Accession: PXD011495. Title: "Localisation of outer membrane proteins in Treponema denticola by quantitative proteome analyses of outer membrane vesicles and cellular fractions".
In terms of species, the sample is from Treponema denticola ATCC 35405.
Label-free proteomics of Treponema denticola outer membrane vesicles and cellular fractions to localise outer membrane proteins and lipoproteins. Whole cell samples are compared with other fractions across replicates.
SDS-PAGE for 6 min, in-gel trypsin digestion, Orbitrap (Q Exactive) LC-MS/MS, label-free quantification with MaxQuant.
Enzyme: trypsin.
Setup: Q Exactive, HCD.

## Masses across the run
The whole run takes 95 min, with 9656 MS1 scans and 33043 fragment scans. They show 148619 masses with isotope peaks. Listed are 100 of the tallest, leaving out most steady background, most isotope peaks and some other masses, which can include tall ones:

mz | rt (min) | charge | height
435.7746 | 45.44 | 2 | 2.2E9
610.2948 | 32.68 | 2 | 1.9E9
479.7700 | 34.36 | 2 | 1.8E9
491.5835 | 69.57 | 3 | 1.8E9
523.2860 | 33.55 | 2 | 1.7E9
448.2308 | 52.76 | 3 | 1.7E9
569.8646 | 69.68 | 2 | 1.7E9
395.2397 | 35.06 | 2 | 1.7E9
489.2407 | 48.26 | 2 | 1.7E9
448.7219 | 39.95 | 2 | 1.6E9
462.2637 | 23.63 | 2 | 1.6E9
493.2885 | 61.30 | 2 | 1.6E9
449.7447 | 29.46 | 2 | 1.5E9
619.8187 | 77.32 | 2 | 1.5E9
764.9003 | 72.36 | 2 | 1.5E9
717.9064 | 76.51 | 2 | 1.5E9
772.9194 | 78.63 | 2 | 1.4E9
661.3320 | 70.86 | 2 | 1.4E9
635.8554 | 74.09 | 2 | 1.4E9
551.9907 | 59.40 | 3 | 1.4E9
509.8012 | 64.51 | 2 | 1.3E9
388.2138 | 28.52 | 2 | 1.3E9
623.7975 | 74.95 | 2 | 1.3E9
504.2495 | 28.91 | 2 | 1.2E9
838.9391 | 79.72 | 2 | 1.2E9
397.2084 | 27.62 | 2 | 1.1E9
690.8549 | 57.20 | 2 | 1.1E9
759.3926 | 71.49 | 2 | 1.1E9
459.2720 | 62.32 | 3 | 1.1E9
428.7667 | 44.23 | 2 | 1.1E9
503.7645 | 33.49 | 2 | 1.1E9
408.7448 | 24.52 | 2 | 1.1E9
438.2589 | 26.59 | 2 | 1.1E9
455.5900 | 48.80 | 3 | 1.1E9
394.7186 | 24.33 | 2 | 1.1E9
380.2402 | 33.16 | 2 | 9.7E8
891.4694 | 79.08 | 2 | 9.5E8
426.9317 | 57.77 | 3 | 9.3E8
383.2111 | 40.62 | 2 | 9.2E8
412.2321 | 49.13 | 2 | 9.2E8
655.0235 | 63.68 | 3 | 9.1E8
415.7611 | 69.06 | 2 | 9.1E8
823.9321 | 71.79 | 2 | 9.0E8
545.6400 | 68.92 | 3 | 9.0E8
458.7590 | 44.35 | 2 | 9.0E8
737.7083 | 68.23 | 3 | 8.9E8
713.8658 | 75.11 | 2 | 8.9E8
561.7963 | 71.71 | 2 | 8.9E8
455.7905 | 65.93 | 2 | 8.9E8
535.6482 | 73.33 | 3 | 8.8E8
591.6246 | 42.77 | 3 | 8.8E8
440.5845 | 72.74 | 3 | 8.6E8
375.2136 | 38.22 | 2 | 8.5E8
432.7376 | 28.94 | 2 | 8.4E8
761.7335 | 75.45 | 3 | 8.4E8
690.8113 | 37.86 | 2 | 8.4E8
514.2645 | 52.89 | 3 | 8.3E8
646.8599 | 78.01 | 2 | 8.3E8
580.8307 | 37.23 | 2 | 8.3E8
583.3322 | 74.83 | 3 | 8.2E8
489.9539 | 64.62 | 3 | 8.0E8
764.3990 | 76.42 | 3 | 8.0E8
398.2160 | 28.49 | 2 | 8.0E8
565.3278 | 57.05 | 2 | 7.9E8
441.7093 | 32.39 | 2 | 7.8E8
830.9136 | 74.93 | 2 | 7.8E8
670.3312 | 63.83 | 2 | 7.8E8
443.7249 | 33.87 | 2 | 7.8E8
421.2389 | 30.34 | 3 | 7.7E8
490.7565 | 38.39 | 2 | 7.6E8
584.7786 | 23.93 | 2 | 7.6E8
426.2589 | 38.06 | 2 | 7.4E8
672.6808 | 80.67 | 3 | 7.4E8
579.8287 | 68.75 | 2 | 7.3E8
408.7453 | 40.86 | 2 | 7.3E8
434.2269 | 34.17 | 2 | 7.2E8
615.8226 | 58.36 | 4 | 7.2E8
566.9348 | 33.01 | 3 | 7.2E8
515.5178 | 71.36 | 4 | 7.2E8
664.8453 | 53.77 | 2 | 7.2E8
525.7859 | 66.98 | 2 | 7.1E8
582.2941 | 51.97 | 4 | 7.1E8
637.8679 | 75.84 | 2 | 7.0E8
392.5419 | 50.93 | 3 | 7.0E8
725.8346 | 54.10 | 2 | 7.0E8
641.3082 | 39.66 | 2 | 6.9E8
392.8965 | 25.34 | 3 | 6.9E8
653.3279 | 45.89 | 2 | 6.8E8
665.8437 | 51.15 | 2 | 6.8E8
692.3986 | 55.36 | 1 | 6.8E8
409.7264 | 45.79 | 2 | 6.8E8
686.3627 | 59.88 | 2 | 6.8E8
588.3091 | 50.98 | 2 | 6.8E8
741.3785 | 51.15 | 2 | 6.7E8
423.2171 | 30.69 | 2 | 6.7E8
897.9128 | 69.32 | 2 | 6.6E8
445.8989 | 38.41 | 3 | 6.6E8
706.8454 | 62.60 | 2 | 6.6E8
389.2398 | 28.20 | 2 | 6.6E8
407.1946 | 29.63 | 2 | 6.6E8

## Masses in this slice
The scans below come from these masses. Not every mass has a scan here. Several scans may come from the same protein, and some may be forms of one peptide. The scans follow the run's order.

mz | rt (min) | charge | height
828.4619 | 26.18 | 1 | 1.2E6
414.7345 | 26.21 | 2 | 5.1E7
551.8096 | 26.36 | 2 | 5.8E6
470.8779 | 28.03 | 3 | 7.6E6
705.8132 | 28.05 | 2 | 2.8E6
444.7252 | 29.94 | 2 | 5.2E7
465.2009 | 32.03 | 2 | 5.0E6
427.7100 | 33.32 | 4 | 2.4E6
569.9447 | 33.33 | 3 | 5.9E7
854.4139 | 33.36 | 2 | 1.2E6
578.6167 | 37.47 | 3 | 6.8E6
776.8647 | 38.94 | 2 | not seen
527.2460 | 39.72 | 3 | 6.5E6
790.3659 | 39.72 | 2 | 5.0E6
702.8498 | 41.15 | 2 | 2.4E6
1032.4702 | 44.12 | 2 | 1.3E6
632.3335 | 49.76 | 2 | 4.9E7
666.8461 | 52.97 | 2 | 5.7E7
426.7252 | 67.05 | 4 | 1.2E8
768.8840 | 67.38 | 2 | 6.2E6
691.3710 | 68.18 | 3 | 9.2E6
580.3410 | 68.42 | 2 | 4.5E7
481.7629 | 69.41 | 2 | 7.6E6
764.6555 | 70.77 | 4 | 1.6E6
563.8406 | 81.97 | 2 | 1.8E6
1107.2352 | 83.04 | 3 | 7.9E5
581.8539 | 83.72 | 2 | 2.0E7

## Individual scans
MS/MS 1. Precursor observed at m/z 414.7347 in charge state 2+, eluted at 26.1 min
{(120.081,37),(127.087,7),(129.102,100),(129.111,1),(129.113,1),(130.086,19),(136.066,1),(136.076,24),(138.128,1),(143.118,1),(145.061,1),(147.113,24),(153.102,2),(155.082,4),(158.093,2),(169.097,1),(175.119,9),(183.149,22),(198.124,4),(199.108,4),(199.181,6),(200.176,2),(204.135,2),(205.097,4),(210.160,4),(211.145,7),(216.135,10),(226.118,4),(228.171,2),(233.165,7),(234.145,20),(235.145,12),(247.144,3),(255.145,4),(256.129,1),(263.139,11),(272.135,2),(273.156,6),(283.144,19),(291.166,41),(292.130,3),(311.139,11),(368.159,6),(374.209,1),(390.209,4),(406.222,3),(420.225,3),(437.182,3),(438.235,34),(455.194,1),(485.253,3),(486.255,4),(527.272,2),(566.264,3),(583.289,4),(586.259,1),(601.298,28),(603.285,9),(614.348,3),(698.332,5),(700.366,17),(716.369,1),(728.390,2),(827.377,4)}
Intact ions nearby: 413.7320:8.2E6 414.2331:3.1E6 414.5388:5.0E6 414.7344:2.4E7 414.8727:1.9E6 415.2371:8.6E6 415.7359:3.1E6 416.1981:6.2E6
Peak annotations: y1+ +K at 147.11, y2+ +S at 234.15, y3+ +G at 291.17, y4+ +F at 438.24, y5+ +Y at 601.30, y6+ +V at 700.37, b2+ +KV at 228.17, y1-H2O+ at 129.10, y1-NH3+ at 130.09, y2-H2O+ at 216.14, y3-H2O+ at 273.16, y4-H2O+ at 420.23, y5-H2O+ at 583.29, b2-H2O+ at 210.16, b2-NH3+ at 211.15, b3-NH3+ at 374.21, a2+ at 200.18, p-NH3++ at 406.22, int(GS) at 145.06, int(FG) at 205.10, int(VY-CO) at 235.15, int(VY) at 263.14, int(YF-CO) at 283.14, int(FGS) at 292.13, int(YF) at 311.14, int(YFG) at 368.16, int(YFGS) at 455.19, imm(F) at 120.08, imm(Y) at 136.08
Putative peptide: KVYFGSK (confidence 99%)

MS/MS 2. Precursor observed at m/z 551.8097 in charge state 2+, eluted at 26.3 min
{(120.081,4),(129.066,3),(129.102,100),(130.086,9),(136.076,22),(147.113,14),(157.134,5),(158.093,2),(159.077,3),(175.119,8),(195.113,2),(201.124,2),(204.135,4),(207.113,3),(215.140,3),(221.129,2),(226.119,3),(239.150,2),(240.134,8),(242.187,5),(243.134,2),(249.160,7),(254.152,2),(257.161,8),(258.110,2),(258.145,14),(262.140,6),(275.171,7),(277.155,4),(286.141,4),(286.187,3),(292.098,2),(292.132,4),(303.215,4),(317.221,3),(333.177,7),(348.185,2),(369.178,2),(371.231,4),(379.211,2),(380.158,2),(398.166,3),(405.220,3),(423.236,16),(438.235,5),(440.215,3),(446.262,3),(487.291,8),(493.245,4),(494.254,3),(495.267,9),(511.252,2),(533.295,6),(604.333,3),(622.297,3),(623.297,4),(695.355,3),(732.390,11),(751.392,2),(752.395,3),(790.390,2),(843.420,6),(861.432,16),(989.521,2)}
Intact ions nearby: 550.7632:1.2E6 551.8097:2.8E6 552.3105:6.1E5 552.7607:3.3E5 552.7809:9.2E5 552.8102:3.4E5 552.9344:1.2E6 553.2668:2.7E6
Peak annotations: y1+ +K at 147.11, y2+ +D at 262.14, y3+ +A at 333.18, y4+ +L at 446.26, y5+ +S at 533.30, y6+ +A at 604.33, y8+ +GA at 732.39, y9+ +E at 861.43, y10+ +K at 989.52, y10++ at 495.27, b2+ +IK at 242.19, b3+ +E at 371.23, y1-H2O+ at 129.10, y1-NH3+ at 130.09, y5-H2O++ at 258.15, y9-H2O+ at 843.42, b6-NH3++ at 277.16, int(EGA) at 258.11
Putative peptide: IKEGAASLADK (confidence 99%)

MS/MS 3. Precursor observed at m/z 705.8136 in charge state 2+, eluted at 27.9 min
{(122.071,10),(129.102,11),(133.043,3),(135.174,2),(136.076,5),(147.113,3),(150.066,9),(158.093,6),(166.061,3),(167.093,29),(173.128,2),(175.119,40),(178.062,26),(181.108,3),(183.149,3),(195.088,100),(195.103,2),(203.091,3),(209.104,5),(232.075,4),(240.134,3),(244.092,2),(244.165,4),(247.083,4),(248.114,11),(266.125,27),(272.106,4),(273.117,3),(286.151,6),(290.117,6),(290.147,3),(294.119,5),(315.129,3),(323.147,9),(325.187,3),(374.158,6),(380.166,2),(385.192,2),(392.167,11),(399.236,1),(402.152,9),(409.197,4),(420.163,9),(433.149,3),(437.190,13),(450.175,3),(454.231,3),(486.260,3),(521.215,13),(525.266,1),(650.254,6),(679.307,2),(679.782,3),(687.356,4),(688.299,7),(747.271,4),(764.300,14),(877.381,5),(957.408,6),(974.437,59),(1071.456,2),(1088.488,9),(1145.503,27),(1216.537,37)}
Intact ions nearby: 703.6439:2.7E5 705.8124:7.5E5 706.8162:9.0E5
Peak annotations: y1+ +R at 175.12, y2+ +D at 290.15, y3+ +C(cam) at 450.18, y4+ +A at 521.22, y5+ +E at 650.25, y6+ +N at 764.30, y7+ +L at 877.38, y8+ +P at 974.44, y9+ +N at 1088.49, y10+ +G at 1145.50, y11+ +A at 1216.54, b2+ +GH at 195.09, b3+ +A at 266.13, b4+ +G at 323.15, b5+ +N at 437.19, y1-NH3+ at 158.09, y2-NH3+ at 273.12, y3-NH3+ at 433.15, y6-NH3+ at 747.27, y8-NH3+ at 957.41, y9-NH3+ at 1071.46, b3-H2O+ at 248.11, b5-NH3+ at 420.16, a2+ at 167.09, a5+ at 409.20, int(HA-CO) at 181.11, int(HA) at 209.10, int(AC(cam)) at 232.08, int(NE) at 244.09, int(NEA) at 315.13, int(NPL) at 325.19, int(HAGN) at 380.17, int(PLNE) at 454.23, int(PLNEA) at 525.27, imm(C(cam)) at 133.04
Putative peptide: GHAGNPLNEAC(cam)DR (confidence 99%)

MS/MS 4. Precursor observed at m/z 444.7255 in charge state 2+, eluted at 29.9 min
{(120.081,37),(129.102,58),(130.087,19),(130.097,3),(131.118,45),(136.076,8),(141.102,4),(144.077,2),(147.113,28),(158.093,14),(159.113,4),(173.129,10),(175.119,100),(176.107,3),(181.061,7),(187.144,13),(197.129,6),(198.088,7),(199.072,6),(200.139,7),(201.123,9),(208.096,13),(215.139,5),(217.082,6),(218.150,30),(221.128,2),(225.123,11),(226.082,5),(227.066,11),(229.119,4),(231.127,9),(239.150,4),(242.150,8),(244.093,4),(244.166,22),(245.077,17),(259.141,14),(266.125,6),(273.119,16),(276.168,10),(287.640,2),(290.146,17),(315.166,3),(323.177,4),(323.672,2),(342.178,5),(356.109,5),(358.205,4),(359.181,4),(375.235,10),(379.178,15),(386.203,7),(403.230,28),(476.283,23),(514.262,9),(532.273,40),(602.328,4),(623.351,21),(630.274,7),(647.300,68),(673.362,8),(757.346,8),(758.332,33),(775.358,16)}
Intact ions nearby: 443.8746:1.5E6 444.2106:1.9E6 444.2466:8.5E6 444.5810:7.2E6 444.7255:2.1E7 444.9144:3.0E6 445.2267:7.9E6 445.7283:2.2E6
Peak annotations: y1+ +R at 175.12, y2+ +D at 290.15, y3+ +L at 403.23, y4+ +E at 532.27, y5+ +D at 647.30, y6+ +Q at 775.36, b2+ +LQ at 242.15, y1-NH3+ at 158.09, y2-NH3+ at 273.12, y3-NH3+ at 386.20, y4-H2O+ at 514.26, y5-NH3+ at 630.27, y6-H2O+ at 757.35, y6-NH3+ at 758.33, y6-H2O++ at 379.18, b2-NH3+ at 225.12, int(LD-CO) at 201.12, int(DE-CO) at 217.08, int(DE-H2O) at 227.07, int(LD) at 229.12, int(QD) at 244.09, int(DE) at 245.08
Putative peptide: LQDELDR (confidence 99%)

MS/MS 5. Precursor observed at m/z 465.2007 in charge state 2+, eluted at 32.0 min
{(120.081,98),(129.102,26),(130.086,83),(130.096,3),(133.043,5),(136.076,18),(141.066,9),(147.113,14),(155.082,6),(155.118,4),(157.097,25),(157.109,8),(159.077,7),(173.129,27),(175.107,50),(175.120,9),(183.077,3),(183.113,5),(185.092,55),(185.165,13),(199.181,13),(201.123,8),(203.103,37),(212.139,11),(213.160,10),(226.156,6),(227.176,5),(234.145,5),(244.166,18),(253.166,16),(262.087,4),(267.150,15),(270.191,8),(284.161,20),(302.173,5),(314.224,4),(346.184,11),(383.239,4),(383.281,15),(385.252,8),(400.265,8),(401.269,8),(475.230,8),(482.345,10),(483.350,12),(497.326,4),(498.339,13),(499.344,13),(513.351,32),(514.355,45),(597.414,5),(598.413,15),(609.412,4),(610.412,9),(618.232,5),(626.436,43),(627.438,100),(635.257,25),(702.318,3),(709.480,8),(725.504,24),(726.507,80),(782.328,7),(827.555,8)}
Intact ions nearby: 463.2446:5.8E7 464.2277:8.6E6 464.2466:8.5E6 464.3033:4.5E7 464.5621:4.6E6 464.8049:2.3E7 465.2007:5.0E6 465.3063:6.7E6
Peak annotations: y1+ +R at 175.12, y3+ +GN at 346.18, y4+ +E at 475.23, y5+ +C(cam) at 635.26, y6+ +F at 782.33, y1-H2O+ at 157.11, y5-NH3+ at 618.23, a2+ at 267.15, imm(F) at 120.08, imm(C(cam)) at 133.04
Putative peptide: FFC(cam)EGNR (confidence 98%)
Probable co-eluting peptide: TTVLIRPK, 2+, precursor 464.30. Ions: y1+ at 147.11, b2+ at 203.10, y2+ at 244.17, b3+ at 302.17, y3+ at 400.27, y4+ at 513.35, y5+ at 626.44, y6+ at 725.50

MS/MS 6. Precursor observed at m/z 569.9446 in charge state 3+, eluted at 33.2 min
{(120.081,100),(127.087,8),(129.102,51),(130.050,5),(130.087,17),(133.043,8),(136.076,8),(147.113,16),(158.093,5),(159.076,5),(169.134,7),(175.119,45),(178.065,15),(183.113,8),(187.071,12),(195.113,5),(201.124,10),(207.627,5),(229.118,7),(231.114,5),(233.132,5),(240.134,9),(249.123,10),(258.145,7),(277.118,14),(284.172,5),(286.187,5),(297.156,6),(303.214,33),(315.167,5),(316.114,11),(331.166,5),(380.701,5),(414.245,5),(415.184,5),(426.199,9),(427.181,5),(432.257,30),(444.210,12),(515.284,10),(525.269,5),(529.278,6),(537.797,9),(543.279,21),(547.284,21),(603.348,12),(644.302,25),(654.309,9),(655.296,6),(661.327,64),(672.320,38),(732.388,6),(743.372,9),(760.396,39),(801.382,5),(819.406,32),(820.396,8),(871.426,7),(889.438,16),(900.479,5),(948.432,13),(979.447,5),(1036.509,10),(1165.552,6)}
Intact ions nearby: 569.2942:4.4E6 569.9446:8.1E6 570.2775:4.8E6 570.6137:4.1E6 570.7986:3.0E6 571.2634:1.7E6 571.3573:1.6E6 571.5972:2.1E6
Peak annotations: y1+ +R at 175.12, y2+ +K at 303.21, y3+ +E at 432.26, y4+ +D at 547.28, y5+ +N at 661.33, y5++ at 331.17, y6+ +V at 760.40, y6++ at 380.70, y7+ +E at 889.44, y8+ +F at 1036.51, y9+ +E at 1165.55, b3+ +KGE at 315.17, b4+ +E at 444.21, b5+ +V at 543.28, b6+ +E at 672.32, b8+ +FE at 948.43, y1-NH3+ at 158.09, y2-NH3+ at 286.19, y3-H2O+ at 414.25, y3-H2O++ at 207.63, y4-H2O+ at 529.28, y5-NH3+ at 644.30, y6-NH3+ at 743.37, y7-H2O+ at 871.43, b3-H2O+ at 297.16, b4-H2O+ at 426.20, b4-NH3+ at 427.18, b5-H2O+ at 525.27, b6-H2O+ at 654.31, b6-NH3+ at 655.30, b7-H2O+ at 801.38, a5+ at 515.28, int(GE-CO) at 159.08, int(GE) at 187.07, int(EV-CO) at 201.12, int(EV) at 229.12, int(EK-H2O) at 240.13, int(EF-CO) at 249.12, int(EK) at 258.15, int(EF) at 277.12, int(GEE) at 316.11, int(GEEV) at 415.18, imm(F) at 120.08
Putative peptide: KGEEVEFEVNDEKR (confidence 99%)

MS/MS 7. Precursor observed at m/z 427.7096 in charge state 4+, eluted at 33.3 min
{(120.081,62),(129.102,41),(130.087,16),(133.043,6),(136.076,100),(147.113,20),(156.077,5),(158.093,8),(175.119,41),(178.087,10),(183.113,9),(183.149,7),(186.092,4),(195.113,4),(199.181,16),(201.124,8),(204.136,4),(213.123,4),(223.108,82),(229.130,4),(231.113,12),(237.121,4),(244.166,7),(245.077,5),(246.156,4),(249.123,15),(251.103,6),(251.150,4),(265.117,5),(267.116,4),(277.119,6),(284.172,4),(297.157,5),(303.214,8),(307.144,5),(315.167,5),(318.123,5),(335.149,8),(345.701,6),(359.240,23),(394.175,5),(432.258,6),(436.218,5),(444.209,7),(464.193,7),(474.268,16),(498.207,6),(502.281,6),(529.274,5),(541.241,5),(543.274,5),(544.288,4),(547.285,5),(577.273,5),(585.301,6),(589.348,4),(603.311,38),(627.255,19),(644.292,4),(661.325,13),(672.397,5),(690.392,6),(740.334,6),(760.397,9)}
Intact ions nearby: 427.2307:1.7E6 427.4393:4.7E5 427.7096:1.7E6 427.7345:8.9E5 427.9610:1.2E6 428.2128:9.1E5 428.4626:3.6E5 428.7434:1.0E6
The same neutral mass as scan 6, at another charge and at about the same time. Recurring here: that scan's b4+, b5+, y1+, y2+, y3+, y4+, y5+ and y6+.
Peak annotations: y1+ +R at 175.12, y2+ +K at 303.21, y3+ +E at 432.26, y4+ +D at 547.29, y5+ +N at 661.33, y6+ +V at 760.40, b3+ +KGE at 315.17, b4+ +E at 444.21, b5+ +V at 543.27, y1-NH3+ at 158.09, y4-H2O+ at 529.27, y7-H2O++ at 436.22, b3-H2O+ at 297.16, imm(F) at 120.08
Putative peptide: KGEEVEFEVNDEKR (confidence 99%)

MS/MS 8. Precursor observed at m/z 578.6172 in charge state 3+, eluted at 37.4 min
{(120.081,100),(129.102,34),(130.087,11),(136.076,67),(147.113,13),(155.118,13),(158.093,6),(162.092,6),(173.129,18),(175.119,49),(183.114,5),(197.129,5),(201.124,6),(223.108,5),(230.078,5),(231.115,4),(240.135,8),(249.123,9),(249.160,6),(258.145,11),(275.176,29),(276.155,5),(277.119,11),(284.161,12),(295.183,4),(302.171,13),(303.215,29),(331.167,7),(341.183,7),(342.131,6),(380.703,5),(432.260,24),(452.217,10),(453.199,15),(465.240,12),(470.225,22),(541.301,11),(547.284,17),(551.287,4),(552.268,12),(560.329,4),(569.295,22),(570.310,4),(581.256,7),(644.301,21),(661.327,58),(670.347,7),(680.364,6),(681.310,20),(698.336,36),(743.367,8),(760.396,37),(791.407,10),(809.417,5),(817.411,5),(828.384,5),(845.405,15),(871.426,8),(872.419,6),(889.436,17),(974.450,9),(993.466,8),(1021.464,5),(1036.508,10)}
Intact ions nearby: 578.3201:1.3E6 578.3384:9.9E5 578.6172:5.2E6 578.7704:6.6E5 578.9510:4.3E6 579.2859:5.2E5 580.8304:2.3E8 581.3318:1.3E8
Relative to scan 6, this peptide measures about 26.02 Da heavier. The peaks in common include scan 6's y3+, y4+, y5+, y5++, y6+, y6++, y7+ and y8+. Moved by the same mass: that scan's b3+ to 341.18, b4+ to 470.23, b5+ to 569.30, b6+ to 698.34, b8+ to 974.45.
Peak annotations: y1+ +R at 175.12, y2+ +K at 303.22, y3+ +E at 432.26, y4+ +D at 547.28, y5+ +N at 661.33, y5++ at 331.17, y6+ +V at 760.40, y6++ at 380.70, y7+ +E at 889.44, y8+ +F at 1036.51, b1+ +(+26)-K at 155.12, b3+ +GE at 341.18, b4+ +E at 470.23, b5+ +V at 569.30, b6+ +E at 698.34, b7+ +F at 845.41, b8+ +E at 974.45, y1-NH3+ at 158.09, y5-NH3+ at 644.30, y6-NH3+ at 743.37, y7-H2O+ at 871.43, y7-NH3+ at 872.42, b3-H2O++ at 162.09, b4-H2O+ at 452.22, b4-NH3+ at 453.20, b5-H2O+ at 551.29, b5-NH3+ at 552.27, b6-NH3+ at 681.31, b7-NH3+ at 828.38, a5+ at 541.30, a7+ at 817.41, int(ND) at 230.08, int(EK-H2O) at 240.14, int(EF-CO) at 249.12, int(EK) at 258.15, int(EF) at 277.12, imm(F) at 120.08
Putative peptide: (+26)-KGEEVEFEVNDEKR (confidence 90%)

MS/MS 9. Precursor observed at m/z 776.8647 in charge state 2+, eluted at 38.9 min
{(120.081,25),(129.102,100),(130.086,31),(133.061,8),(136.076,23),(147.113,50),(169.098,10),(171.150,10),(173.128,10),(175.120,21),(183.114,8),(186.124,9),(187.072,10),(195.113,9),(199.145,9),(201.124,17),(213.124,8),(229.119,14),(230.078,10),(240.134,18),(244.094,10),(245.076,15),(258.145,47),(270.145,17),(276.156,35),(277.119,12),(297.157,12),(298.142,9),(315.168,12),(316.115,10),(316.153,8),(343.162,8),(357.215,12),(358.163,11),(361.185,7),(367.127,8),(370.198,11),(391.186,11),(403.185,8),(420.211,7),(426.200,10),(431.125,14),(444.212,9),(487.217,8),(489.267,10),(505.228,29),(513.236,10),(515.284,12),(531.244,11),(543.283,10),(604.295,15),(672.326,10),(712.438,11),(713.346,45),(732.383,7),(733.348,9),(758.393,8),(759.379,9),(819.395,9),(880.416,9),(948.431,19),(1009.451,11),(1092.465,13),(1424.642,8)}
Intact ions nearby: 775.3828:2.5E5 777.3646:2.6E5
Peak annotations: y1+ +K at 147.11, y2+ +E at 276.16, y3+ +D at 391.19, y4+ +N at 505.23, y5+ +V at 604.30, y6+ +E at 733.35, y7+ +F at 880.42, y8+ +E at 1009.45, b2+ +KG at 186.12, b3+ +E at 315.17, b4+ +E at 444.21, b5+ +V at 543.28, b6+ +E at 672.33, b7+ +F at 819.40, b8+ +E at 948.43, y1-H2O+ at 129.10, y1-NH3+ at 130.09, y2-H2O+ at 258.15, y4-H2O+ at 487.22, y6-H2O++ at 358.16, b2-NH3+ at 169.10, b3-H2O+ at 297.16, b3-NH3+ at 298.14, b4-H2O+ at 426.20, a5+ at 515.28, int(GE) at 187.07, int(EV-CO) at 201.12, int(EV) at 229.12, int(ND) at 230.08, int(DE) at 245.08, int(EF) at 277.12, int(GEE) at 316.12, int(EVN) at 343.16, imm(F) at 120.08
Putative peptide: KGEEVEFEVNDEK picked at isotope +1 (confidence 99%)

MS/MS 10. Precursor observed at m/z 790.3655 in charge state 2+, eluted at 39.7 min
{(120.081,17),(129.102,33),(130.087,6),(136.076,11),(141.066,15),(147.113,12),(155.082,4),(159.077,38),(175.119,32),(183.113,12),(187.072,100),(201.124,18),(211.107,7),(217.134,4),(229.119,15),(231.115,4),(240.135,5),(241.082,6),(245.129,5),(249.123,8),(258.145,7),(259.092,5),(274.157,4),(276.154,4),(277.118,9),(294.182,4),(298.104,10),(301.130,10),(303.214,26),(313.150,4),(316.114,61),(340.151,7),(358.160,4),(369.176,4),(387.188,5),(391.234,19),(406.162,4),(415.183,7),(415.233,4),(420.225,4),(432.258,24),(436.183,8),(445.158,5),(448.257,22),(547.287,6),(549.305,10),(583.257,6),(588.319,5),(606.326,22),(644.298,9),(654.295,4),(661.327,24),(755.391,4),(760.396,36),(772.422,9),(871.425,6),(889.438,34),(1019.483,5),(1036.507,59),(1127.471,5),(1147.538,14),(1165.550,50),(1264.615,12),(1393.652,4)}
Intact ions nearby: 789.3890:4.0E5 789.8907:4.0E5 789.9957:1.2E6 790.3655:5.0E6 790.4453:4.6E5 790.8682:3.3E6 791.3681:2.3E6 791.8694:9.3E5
Against scan 7, the neutral mass is about 128.09 Da lighter. Shared peaks include that scan's y1+, y2+, y3+, y4+, y5+ and y6+. Moved by the same mass: scan 7's b3+ to 187.07 (b2+ here), b4+ to 316.11 (b3+ here), b5+ to 415.18 (b4+ here).
Peak annotations: y1+ +R at 175.12, y2+ +K at 303.21, y3+ +E at 432.26, y4+ +D at 547.29, y5+ +N at 661.33, y6+ +V at 760.40, y7+ +E at 889.44, y8+ +F at 1036.51, y9+ +E at 1165.55, y10+ +V at 1264.62, y11+ +E at 1393.65, b2+ +GE at 187.07, b3+ +E at 316.11, b4+ +V at 415.18, y3-NH3+ at 415.23, y5-NH3+ at 644.30, y7-H2O+ at 871.43, y8-NH3+ at 1019.48, y9-H2O+ at 1147.54, b3-H2O+ at 298.10, a2+ at 159.08, a4+ at 387.19, int(EV-CO) at 201.12, int(EV-H2O) at 211.11, int(EV) at 229.12, int(EK-H2O) at 240.14, int(EE-H2O) at 241.08, int(EF-CO) at 249.12, int(EK) at 258.15, int(EE) at 259.09, int(EF) at 277.12, int(EEV-H2O) at 340.15, int(EEV) at 358.16, int(EFE) at 406.16, imm(F) at 120.08
Putative peptide: GEEVEFEVNDEKR (confidence 99%)

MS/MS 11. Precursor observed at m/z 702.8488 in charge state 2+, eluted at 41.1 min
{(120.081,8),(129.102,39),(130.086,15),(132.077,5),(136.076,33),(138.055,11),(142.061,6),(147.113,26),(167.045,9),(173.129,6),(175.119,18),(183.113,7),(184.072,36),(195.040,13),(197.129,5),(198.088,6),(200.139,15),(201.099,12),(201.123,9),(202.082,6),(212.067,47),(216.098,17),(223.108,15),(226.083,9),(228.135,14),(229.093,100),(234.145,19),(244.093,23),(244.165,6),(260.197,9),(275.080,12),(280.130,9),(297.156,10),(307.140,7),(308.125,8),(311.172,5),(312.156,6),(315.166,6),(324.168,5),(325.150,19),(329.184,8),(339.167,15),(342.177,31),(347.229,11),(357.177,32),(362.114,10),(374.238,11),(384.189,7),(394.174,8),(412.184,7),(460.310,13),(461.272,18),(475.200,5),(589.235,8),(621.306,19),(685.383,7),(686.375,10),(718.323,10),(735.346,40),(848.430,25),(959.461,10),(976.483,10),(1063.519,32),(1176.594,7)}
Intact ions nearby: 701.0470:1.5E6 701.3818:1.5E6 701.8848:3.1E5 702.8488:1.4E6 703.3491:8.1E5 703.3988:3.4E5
Peak annotations: y1+ +K at 147.11, y2+ +L at 260.20, y3+ +N at 374.24, y4+ +S at 461.27, y5+ +C(cam) at 621.31, y6+ +N at 735.35, y7+ +I at 848.43, y8+ +Q at 976.48, y9+ +S at 1063.52, y10+ +L at 1176.59, b2+ +NN at 229.09, b3+ +L at 342.18, y1-H2O+ at 129.10, y1-NH3+ at 130.09, y6-NH3+ at 718.32, y8-NH3+ at 959.46, b2-NH3+ at 212.07, b3-H2O+ at 324.17, b3-NH3+ at 325.15, b4-NH3+ at 412.18, a2+ at 201.10, int(LS-CO) at 173.13, int(LS-H2O) at 183.11, int(SN-H2O) at 184.07, int(SQ-H2O) at 198.09, int(NL-CO) at 200.14, int(LS) at 201.12, int(SN) at 202.08, int(SQ) at 216.10, int(NL) at 228.14, int(NC(cam)) at 275.08, int(NLS-H2O) at 297.16, int(LSQ-H2O) at 311.17, int(NLS) at 315.17, int(LSQ) at 329.18, int(NC(cam)S) at 362.11, int(INC(cam)S) at 475.20
Putative peptide: NNLSQINC(cam)SNLK (confidence 99%)

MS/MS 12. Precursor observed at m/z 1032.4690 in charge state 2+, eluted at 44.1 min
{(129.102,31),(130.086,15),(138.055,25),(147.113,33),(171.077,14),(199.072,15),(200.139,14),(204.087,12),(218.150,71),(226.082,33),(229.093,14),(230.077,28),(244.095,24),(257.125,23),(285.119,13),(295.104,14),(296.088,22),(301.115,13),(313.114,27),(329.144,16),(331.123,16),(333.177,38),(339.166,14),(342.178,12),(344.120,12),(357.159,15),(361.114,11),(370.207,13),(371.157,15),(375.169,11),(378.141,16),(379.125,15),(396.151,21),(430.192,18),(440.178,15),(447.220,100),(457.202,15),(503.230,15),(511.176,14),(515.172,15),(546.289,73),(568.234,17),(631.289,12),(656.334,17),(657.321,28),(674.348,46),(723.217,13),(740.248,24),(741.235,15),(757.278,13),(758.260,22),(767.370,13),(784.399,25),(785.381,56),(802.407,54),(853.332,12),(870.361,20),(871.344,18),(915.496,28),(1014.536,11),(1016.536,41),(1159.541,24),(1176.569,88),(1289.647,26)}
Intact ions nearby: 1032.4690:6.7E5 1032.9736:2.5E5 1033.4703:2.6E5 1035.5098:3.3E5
Peak annotations: y1+ +K at 147.11, y2+ +A at 218.15, y3+ +D at 333.18, y4+ +N at 447.22, y5+ +V at 546.29, y6+ +Q at 674.35, y7+ +Q at 802.41, y8+ +I at 915.50, y9+ +T at 1016.54, y10+ +C(cam) at 1176.57, y11+ +I at 1289.65, b2+ +EN at 244.10, b3+ +S at 331.12, y1-H2O+ at 129.10, y1-NH3+ at 130.09, y2-H2O+ at 200.14, y4-NH3+ at 430.19, y6-H2O+ at 656.33, y6-NH3+ at 657.32, y7-H2O+ at 784.40, y7-NH3+ at 785.38, y10-NH3+ at 1159.54, b2-H2O+ at 226.08, b3-H2O+ at 313.11, b7-H2O+ at 757.28, b7-NH3+ at 758.26, b8-H2O+ at 870.36, b8-NH3+ at 871.34, int(NN) at 229.09, int(DN) at 230.08, int(QQ) at 257.13, int(NDA) at 301.12, int(VND) at 329.14, int(NNI) at 342.18, int(DNN) at 344.12, int(IC(cam)T-H2O) at 357.16, int(IQQ) at 370.21, int(IC(cam)T) at 375.17, int(DNNI) at 457.20, int(C(cam)TIQ) at 503.23
Putative peptide: ENSTDNNIC(cam)TIQQVNDAK (confidence 99%)

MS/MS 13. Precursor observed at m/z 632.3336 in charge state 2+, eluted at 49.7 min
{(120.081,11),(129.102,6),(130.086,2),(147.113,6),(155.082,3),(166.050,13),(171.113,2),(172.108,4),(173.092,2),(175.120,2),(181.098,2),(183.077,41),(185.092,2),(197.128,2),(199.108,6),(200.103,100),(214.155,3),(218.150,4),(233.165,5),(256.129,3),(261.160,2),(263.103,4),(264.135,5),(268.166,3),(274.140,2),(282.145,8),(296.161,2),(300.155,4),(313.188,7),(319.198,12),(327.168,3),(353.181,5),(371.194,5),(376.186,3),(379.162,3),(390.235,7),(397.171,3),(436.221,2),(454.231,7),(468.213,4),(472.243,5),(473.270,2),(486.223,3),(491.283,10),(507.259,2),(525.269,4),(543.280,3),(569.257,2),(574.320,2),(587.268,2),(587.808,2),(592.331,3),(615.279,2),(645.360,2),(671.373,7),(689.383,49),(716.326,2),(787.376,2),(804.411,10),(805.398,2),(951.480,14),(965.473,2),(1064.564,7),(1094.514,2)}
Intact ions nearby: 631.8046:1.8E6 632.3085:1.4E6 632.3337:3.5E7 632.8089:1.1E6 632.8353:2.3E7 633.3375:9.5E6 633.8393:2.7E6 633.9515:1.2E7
Peak annotations: y1+ +K at 147.11, y2+ +A at 218.15, y3+ +T at 319.20, y4+ +A at 390.24, y5+ +T at 491.28, y6+ +T at 592.33, y7+ +P at 689.38, y8+ +D at 804.41, y9+ +F at 951.48, y10+ +I at 1064.56, b2+ +AQ at 200.10, b3+ +I at 313.19, y1-H2O+ at 129.10, y1-NH3+ at 130.09, y5-H2O+ at 473.27, y6-H2O+ at 574.32, y7-H2O+ at 671.37, y11-H2O++ at 587.81, b2-NH3+ at 183.08, b3-NH3+ at 296.16, a2+ at 172.11, int(TA-H2O) at 155.08, int(PT-CO) at 171.11, int(TA) at 173.09, int(PT-H2O) at 181.10, int(PT) at 199.11, int(IF-CO) at 233.17, int(TTA-H2O) at 256.13, int(IF) at 261.16, int(FD) at 263.10, int(TTA) at 274.14, int(PTT-H2O) at 282.15, int(PTT) at 300.16, int(PTTA) at 371.19, int(IFD) at 376.19, int(PTTAT) at 472.24, int(PTTATA) at 543.28, imm(F) at 120.08
Putative peptide: AQIFDPTTATAK (confidence 99%)

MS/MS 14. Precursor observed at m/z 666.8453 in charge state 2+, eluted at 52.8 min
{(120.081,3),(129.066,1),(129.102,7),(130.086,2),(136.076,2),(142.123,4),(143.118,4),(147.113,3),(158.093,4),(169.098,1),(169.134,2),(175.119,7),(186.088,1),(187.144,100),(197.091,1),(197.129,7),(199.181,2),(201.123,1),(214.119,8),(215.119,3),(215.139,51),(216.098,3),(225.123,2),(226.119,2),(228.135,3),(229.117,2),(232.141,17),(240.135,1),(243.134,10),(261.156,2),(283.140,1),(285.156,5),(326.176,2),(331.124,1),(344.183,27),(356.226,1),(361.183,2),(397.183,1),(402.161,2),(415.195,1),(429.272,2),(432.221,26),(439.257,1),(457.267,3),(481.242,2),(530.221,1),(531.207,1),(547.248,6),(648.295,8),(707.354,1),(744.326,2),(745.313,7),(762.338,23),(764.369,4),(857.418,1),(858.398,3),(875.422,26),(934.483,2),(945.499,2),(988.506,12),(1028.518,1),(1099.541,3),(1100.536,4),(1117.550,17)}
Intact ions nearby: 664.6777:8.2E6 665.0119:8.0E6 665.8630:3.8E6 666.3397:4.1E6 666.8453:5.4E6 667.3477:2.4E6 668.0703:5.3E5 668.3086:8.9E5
Peak annotations: none made
Putative peptide: unidentified

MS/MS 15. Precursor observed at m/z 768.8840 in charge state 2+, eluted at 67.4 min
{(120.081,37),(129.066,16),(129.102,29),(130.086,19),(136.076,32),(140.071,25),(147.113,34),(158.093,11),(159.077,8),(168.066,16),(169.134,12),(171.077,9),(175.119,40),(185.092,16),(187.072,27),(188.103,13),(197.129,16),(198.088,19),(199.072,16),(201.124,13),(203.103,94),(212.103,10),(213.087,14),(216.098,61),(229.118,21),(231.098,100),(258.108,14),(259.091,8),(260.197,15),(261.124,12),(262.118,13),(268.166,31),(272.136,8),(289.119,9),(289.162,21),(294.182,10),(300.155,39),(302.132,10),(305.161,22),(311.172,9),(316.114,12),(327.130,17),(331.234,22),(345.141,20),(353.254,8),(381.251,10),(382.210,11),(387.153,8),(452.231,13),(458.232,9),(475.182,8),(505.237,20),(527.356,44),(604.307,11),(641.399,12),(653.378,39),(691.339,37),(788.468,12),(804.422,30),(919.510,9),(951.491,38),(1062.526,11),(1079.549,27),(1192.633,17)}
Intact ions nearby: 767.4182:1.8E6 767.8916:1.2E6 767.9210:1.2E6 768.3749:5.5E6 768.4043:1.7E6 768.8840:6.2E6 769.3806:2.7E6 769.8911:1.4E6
Peak annotations: y1+ +R at 175.12, y2+ +N at 289.16, y4+ +SE at 505.24, y5+ +V at 604.31, y6+ +S at 691.34, y7+ +L at 804.42, y8+ +F at 951.49, y9+ +Q at 1079.55, y10+ +L at 1192.63, b2+ +NT at 216.10, b3+ +E at 345.14, y1-NH3+ at 158.09, y2-NH3+ at 272.14, y9-NH3+ at 1062.53, b2-H2O+ at 198.09, b2-NH3+ at 199.07, b3-H2O+ at 327.13, a2+ at 188.10, imm(F) at 120.08
Putative peptide: NTELQFLSVSENR (confidence 99%)

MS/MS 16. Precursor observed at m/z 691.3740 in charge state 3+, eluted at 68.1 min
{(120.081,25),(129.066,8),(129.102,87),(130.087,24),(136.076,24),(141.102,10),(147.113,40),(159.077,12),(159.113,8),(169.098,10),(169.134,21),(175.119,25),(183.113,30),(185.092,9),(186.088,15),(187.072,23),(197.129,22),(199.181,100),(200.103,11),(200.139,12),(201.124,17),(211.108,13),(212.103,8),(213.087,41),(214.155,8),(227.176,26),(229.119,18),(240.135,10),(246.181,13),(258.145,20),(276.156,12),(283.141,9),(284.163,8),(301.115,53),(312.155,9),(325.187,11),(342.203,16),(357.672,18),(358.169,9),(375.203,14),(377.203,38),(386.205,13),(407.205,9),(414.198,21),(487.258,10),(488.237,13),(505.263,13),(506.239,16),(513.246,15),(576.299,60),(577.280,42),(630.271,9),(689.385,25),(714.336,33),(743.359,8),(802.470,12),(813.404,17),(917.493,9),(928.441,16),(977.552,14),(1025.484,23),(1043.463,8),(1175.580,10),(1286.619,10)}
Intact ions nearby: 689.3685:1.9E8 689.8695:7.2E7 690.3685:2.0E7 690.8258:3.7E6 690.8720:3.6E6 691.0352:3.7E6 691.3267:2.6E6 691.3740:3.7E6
Peak annotations: none made
Putative peptide: not identified

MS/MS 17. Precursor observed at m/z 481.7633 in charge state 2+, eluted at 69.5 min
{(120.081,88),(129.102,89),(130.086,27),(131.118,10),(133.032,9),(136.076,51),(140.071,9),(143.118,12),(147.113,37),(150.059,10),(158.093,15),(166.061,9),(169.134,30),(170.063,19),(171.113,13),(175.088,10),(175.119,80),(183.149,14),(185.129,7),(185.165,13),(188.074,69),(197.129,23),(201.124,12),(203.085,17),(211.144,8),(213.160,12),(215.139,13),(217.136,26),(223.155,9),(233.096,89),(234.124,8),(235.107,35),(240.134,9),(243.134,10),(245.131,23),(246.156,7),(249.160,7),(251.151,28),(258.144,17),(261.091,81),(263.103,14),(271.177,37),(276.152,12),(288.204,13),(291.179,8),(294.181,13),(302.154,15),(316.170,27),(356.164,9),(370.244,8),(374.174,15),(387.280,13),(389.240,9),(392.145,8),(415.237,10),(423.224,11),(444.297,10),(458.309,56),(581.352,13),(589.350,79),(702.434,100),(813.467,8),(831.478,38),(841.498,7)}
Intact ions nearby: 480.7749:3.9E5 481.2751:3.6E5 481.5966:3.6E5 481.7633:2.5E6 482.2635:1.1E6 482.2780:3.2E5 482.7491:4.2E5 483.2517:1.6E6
Peak annotations: y1+ +R at 175.12, y2+ +I at 288.20, y4+ +AV at 458.31, y5+ +M at 589.35, y6+ +L at 702.43, y7+ +E at 831.48, b2+ +ME at 261.09, b3+ +L at 374.17, y1-NH3+ at 158.09, y2-NH3+ at 271.18, y3-NH3+ at 370.24, y7-H2O+ at 813.47, b3-H2O+ at 356.16, a2+ at 233.10, int(MAV) at 302.15, int(LMA) at 316.17, int(LMAV) at 415.24
Putative peptide: MELMAVIR (confidence 99%)

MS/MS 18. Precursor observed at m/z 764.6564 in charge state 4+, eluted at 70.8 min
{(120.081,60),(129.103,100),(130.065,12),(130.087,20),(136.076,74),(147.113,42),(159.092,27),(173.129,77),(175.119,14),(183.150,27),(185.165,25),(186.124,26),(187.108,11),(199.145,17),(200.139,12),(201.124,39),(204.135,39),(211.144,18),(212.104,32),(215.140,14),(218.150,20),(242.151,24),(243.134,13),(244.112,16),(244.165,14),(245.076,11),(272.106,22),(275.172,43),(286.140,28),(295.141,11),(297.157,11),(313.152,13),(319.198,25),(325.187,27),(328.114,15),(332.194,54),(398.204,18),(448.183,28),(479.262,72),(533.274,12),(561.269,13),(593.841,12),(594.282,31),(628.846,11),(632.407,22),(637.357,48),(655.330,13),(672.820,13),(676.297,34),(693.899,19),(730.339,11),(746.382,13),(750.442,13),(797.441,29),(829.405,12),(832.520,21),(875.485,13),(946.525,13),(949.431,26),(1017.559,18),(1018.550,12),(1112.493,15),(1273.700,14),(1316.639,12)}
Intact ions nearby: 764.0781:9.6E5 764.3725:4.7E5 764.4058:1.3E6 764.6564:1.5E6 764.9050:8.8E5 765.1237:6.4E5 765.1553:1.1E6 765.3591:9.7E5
Peak annotations: y1+ +K at 147.11, y2+ +A at 218.15, y3+ +T at 319.20, y8+ at 832.52, y12+ at 1273.70, y12++ at 637.36, y13++ +L at 693.90, b2+ +TV at 201.12, b7+ at 730.34, b8+ +V at 829.41, b12++ at 672.82, y1-H2O+ at 129.10, y1-NH3+ at 130.09, y2-H2O+ at 200.14, y12-NH3++ at 628.85, a2+ at 173.13, int(PNT-H2O) at 295.14, int(PNT) at 313.15, int(PIN) at 325.19
Putative peptide: TVDGKNDVKEEEPINLPNTESISLITAK picked at isotope +1 (confidence 85%)

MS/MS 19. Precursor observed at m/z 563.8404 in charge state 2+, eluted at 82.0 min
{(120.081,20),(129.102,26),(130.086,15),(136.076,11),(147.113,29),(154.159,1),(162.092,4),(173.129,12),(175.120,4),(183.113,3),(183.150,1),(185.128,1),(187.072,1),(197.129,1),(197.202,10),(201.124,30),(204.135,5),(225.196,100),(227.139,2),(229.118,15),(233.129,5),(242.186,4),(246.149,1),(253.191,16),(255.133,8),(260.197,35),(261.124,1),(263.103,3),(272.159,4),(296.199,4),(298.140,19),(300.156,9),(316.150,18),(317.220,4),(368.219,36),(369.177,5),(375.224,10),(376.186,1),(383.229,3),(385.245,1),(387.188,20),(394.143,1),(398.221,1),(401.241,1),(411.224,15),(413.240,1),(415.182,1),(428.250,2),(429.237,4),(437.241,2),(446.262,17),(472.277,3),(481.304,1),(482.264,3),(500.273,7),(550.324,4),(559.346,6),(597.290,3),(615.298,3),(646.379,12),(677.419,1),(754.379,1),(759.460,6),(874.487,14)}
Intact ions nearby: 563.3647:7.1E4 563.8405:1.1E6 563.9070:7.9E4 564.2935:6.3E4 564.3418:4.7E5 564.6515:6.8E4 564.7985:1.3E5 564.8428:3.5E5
Peak annotations: y1+ +K at 147.11, y2+ +L at 260.20, y3+ +D at 375.22, y4+ +A at 446.26, y5+ +I at 559.35, y6+ +S at 646.38, y7+ +I at 759.46, y8+ +D at 874.49, b2+ +(+26)-II at 253.19, b3+ +D at 368.22, b4+ +I at 481.30, y1-H2O+ at 129.10, y1-NH3+ at 130.09, y2-H2O+ at 242.19, y4-H2O+ at 428.25, y4-NH3+ at 429.24, b5-H2O+ at 550.32, a2+ at 225.20, int(IS-CO) at 173.13, int(IS-H2O) at 183.11, int(IA) at 185.13, int(AD) at 187.07, int(IS) at 201.12, int(ID) at 229.12, int(SIA) at 272.16, int(DIS-H2O) at 298.14, int(IAD) at 300.16, int(DIS) at 316.15, int(ISIA) at 385.25, int(SIAD) at 387.19, int(IADL) at 413.24
Putative peptide: (+26)-IIDISIADLK (confidence 90%)

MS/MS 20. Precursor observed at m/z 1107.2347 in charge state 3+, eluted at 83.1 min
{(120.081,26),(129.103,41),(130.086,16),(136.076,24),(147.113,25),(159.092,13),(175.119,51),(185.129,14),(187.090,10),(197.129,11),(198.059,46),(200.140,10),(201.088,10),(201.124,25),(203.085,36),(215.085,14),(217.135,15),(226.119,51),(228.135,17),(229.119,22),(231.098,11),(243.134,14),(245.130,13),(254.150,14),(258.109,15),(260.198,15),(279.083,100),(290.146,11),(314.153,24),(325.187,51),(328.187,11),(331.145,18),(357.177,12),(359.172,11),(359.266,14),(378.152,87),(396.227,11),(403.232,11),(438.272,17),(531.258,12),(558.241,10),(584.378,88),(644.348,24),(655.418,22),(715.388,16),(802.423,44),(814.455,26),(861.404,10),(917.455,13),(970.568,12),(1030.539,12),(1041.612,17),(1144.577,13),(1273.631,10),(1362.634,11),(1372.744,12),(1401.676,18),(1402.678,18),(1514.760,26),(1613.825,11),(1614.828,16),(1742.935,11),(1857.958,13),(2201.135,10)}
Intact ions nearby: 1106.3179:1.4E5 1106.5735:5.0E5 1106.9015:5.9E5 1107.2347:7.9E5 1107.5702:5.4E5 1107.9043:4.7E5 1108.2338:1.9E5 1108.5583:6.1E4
Peak annotations: none made
Putative peptide: no peptide assigned

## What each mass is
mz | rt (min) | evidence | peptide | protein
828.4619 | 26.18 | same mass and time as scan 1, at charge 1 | KVYFGSK | greA
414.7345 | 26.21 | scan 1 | KVYFGSK | greA
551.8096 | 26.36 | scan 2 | IKEGAASLADK | rnhA
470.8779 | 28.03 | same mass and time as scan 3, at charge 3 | GHAGNPLNEAC(cam)DR | rnhA
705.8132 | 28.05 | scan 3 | GHAGNPLNEAC(cam)DR | rnhA
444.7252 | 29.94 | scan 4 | LQDELDR | greA
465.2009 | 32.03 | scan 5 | FFC(cam)EGNR | Surface antigen, putative (Q73R85)
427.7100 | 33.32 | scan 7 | KGEEVEFEVNDEKR | greA
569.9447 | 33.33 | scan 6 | KGEEVEFEVNDEKR | greA
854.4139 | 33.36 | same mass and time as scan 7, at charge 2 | KGEEVEFEVNDEKR | greA
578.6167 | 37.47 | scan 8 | (+26)-KGEEVEFEVNDEKR | greA
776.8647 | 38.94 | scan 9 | KGEEVEFEVNDEK picked at isotope +1 | greA
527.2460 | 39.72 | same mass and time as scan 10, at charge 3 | GEEVEFEVNDEKR | greA
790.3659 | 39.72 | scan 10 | GEEVEFEVNDEKR | greA
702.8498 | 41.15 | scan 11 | NNLSQINC(cam)SNLK | Surface antigen, putative (Q73R85)
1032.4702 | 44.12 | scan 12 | ENSTDNNIC(cam)TIQQVNDAK | Surface antigen, putative (Q73R85)
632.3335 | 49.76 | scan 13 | AQIFDPTTATAK | greA
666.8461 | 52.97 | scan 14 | no label | -
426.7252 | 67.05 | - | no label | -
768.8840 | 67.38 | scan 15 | NTELQFLSVSENR | Surface antigen, putative (Q73R85)
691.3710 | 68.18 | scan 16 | no label | -
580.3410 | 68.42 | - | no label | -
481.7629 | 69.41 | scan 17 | MELMAVIR | rnhA
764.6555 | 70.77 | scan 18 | TVDGKNDVKEEEPINLPNTESISLITAK picked at isotope +1 | Surface antigen, putative (Q73R85)
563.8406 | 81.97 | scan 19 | (+26)-IIDISIADLK | greA
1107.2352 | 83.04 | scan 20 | no label | -
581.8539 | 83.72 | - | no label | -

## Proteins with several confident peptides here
- Scans 1, 4, 6, 7, 8, 9, 10, 13 and 19: 7 peptides of Transcription elongation factor GreA (greA, Q73J81). These scans cover residues 806-831, 875-888 and 892-901 of its 901 residues.
- Scans 2, 3 and 17: 3 peptides of Ribonuclease H (rnhA, Q73K21). These scans cover residues 48-55, 60-70 and 138-150 of its 160 residues.
- Scans 5, 11, 12, 15 and 18: 5 peptides of Surface antigen, putative (TDE_0206, Q73R85). These scans cover residues 55-82, 148-154, 405-416, 499-511 and 584-601 of its 618 residues.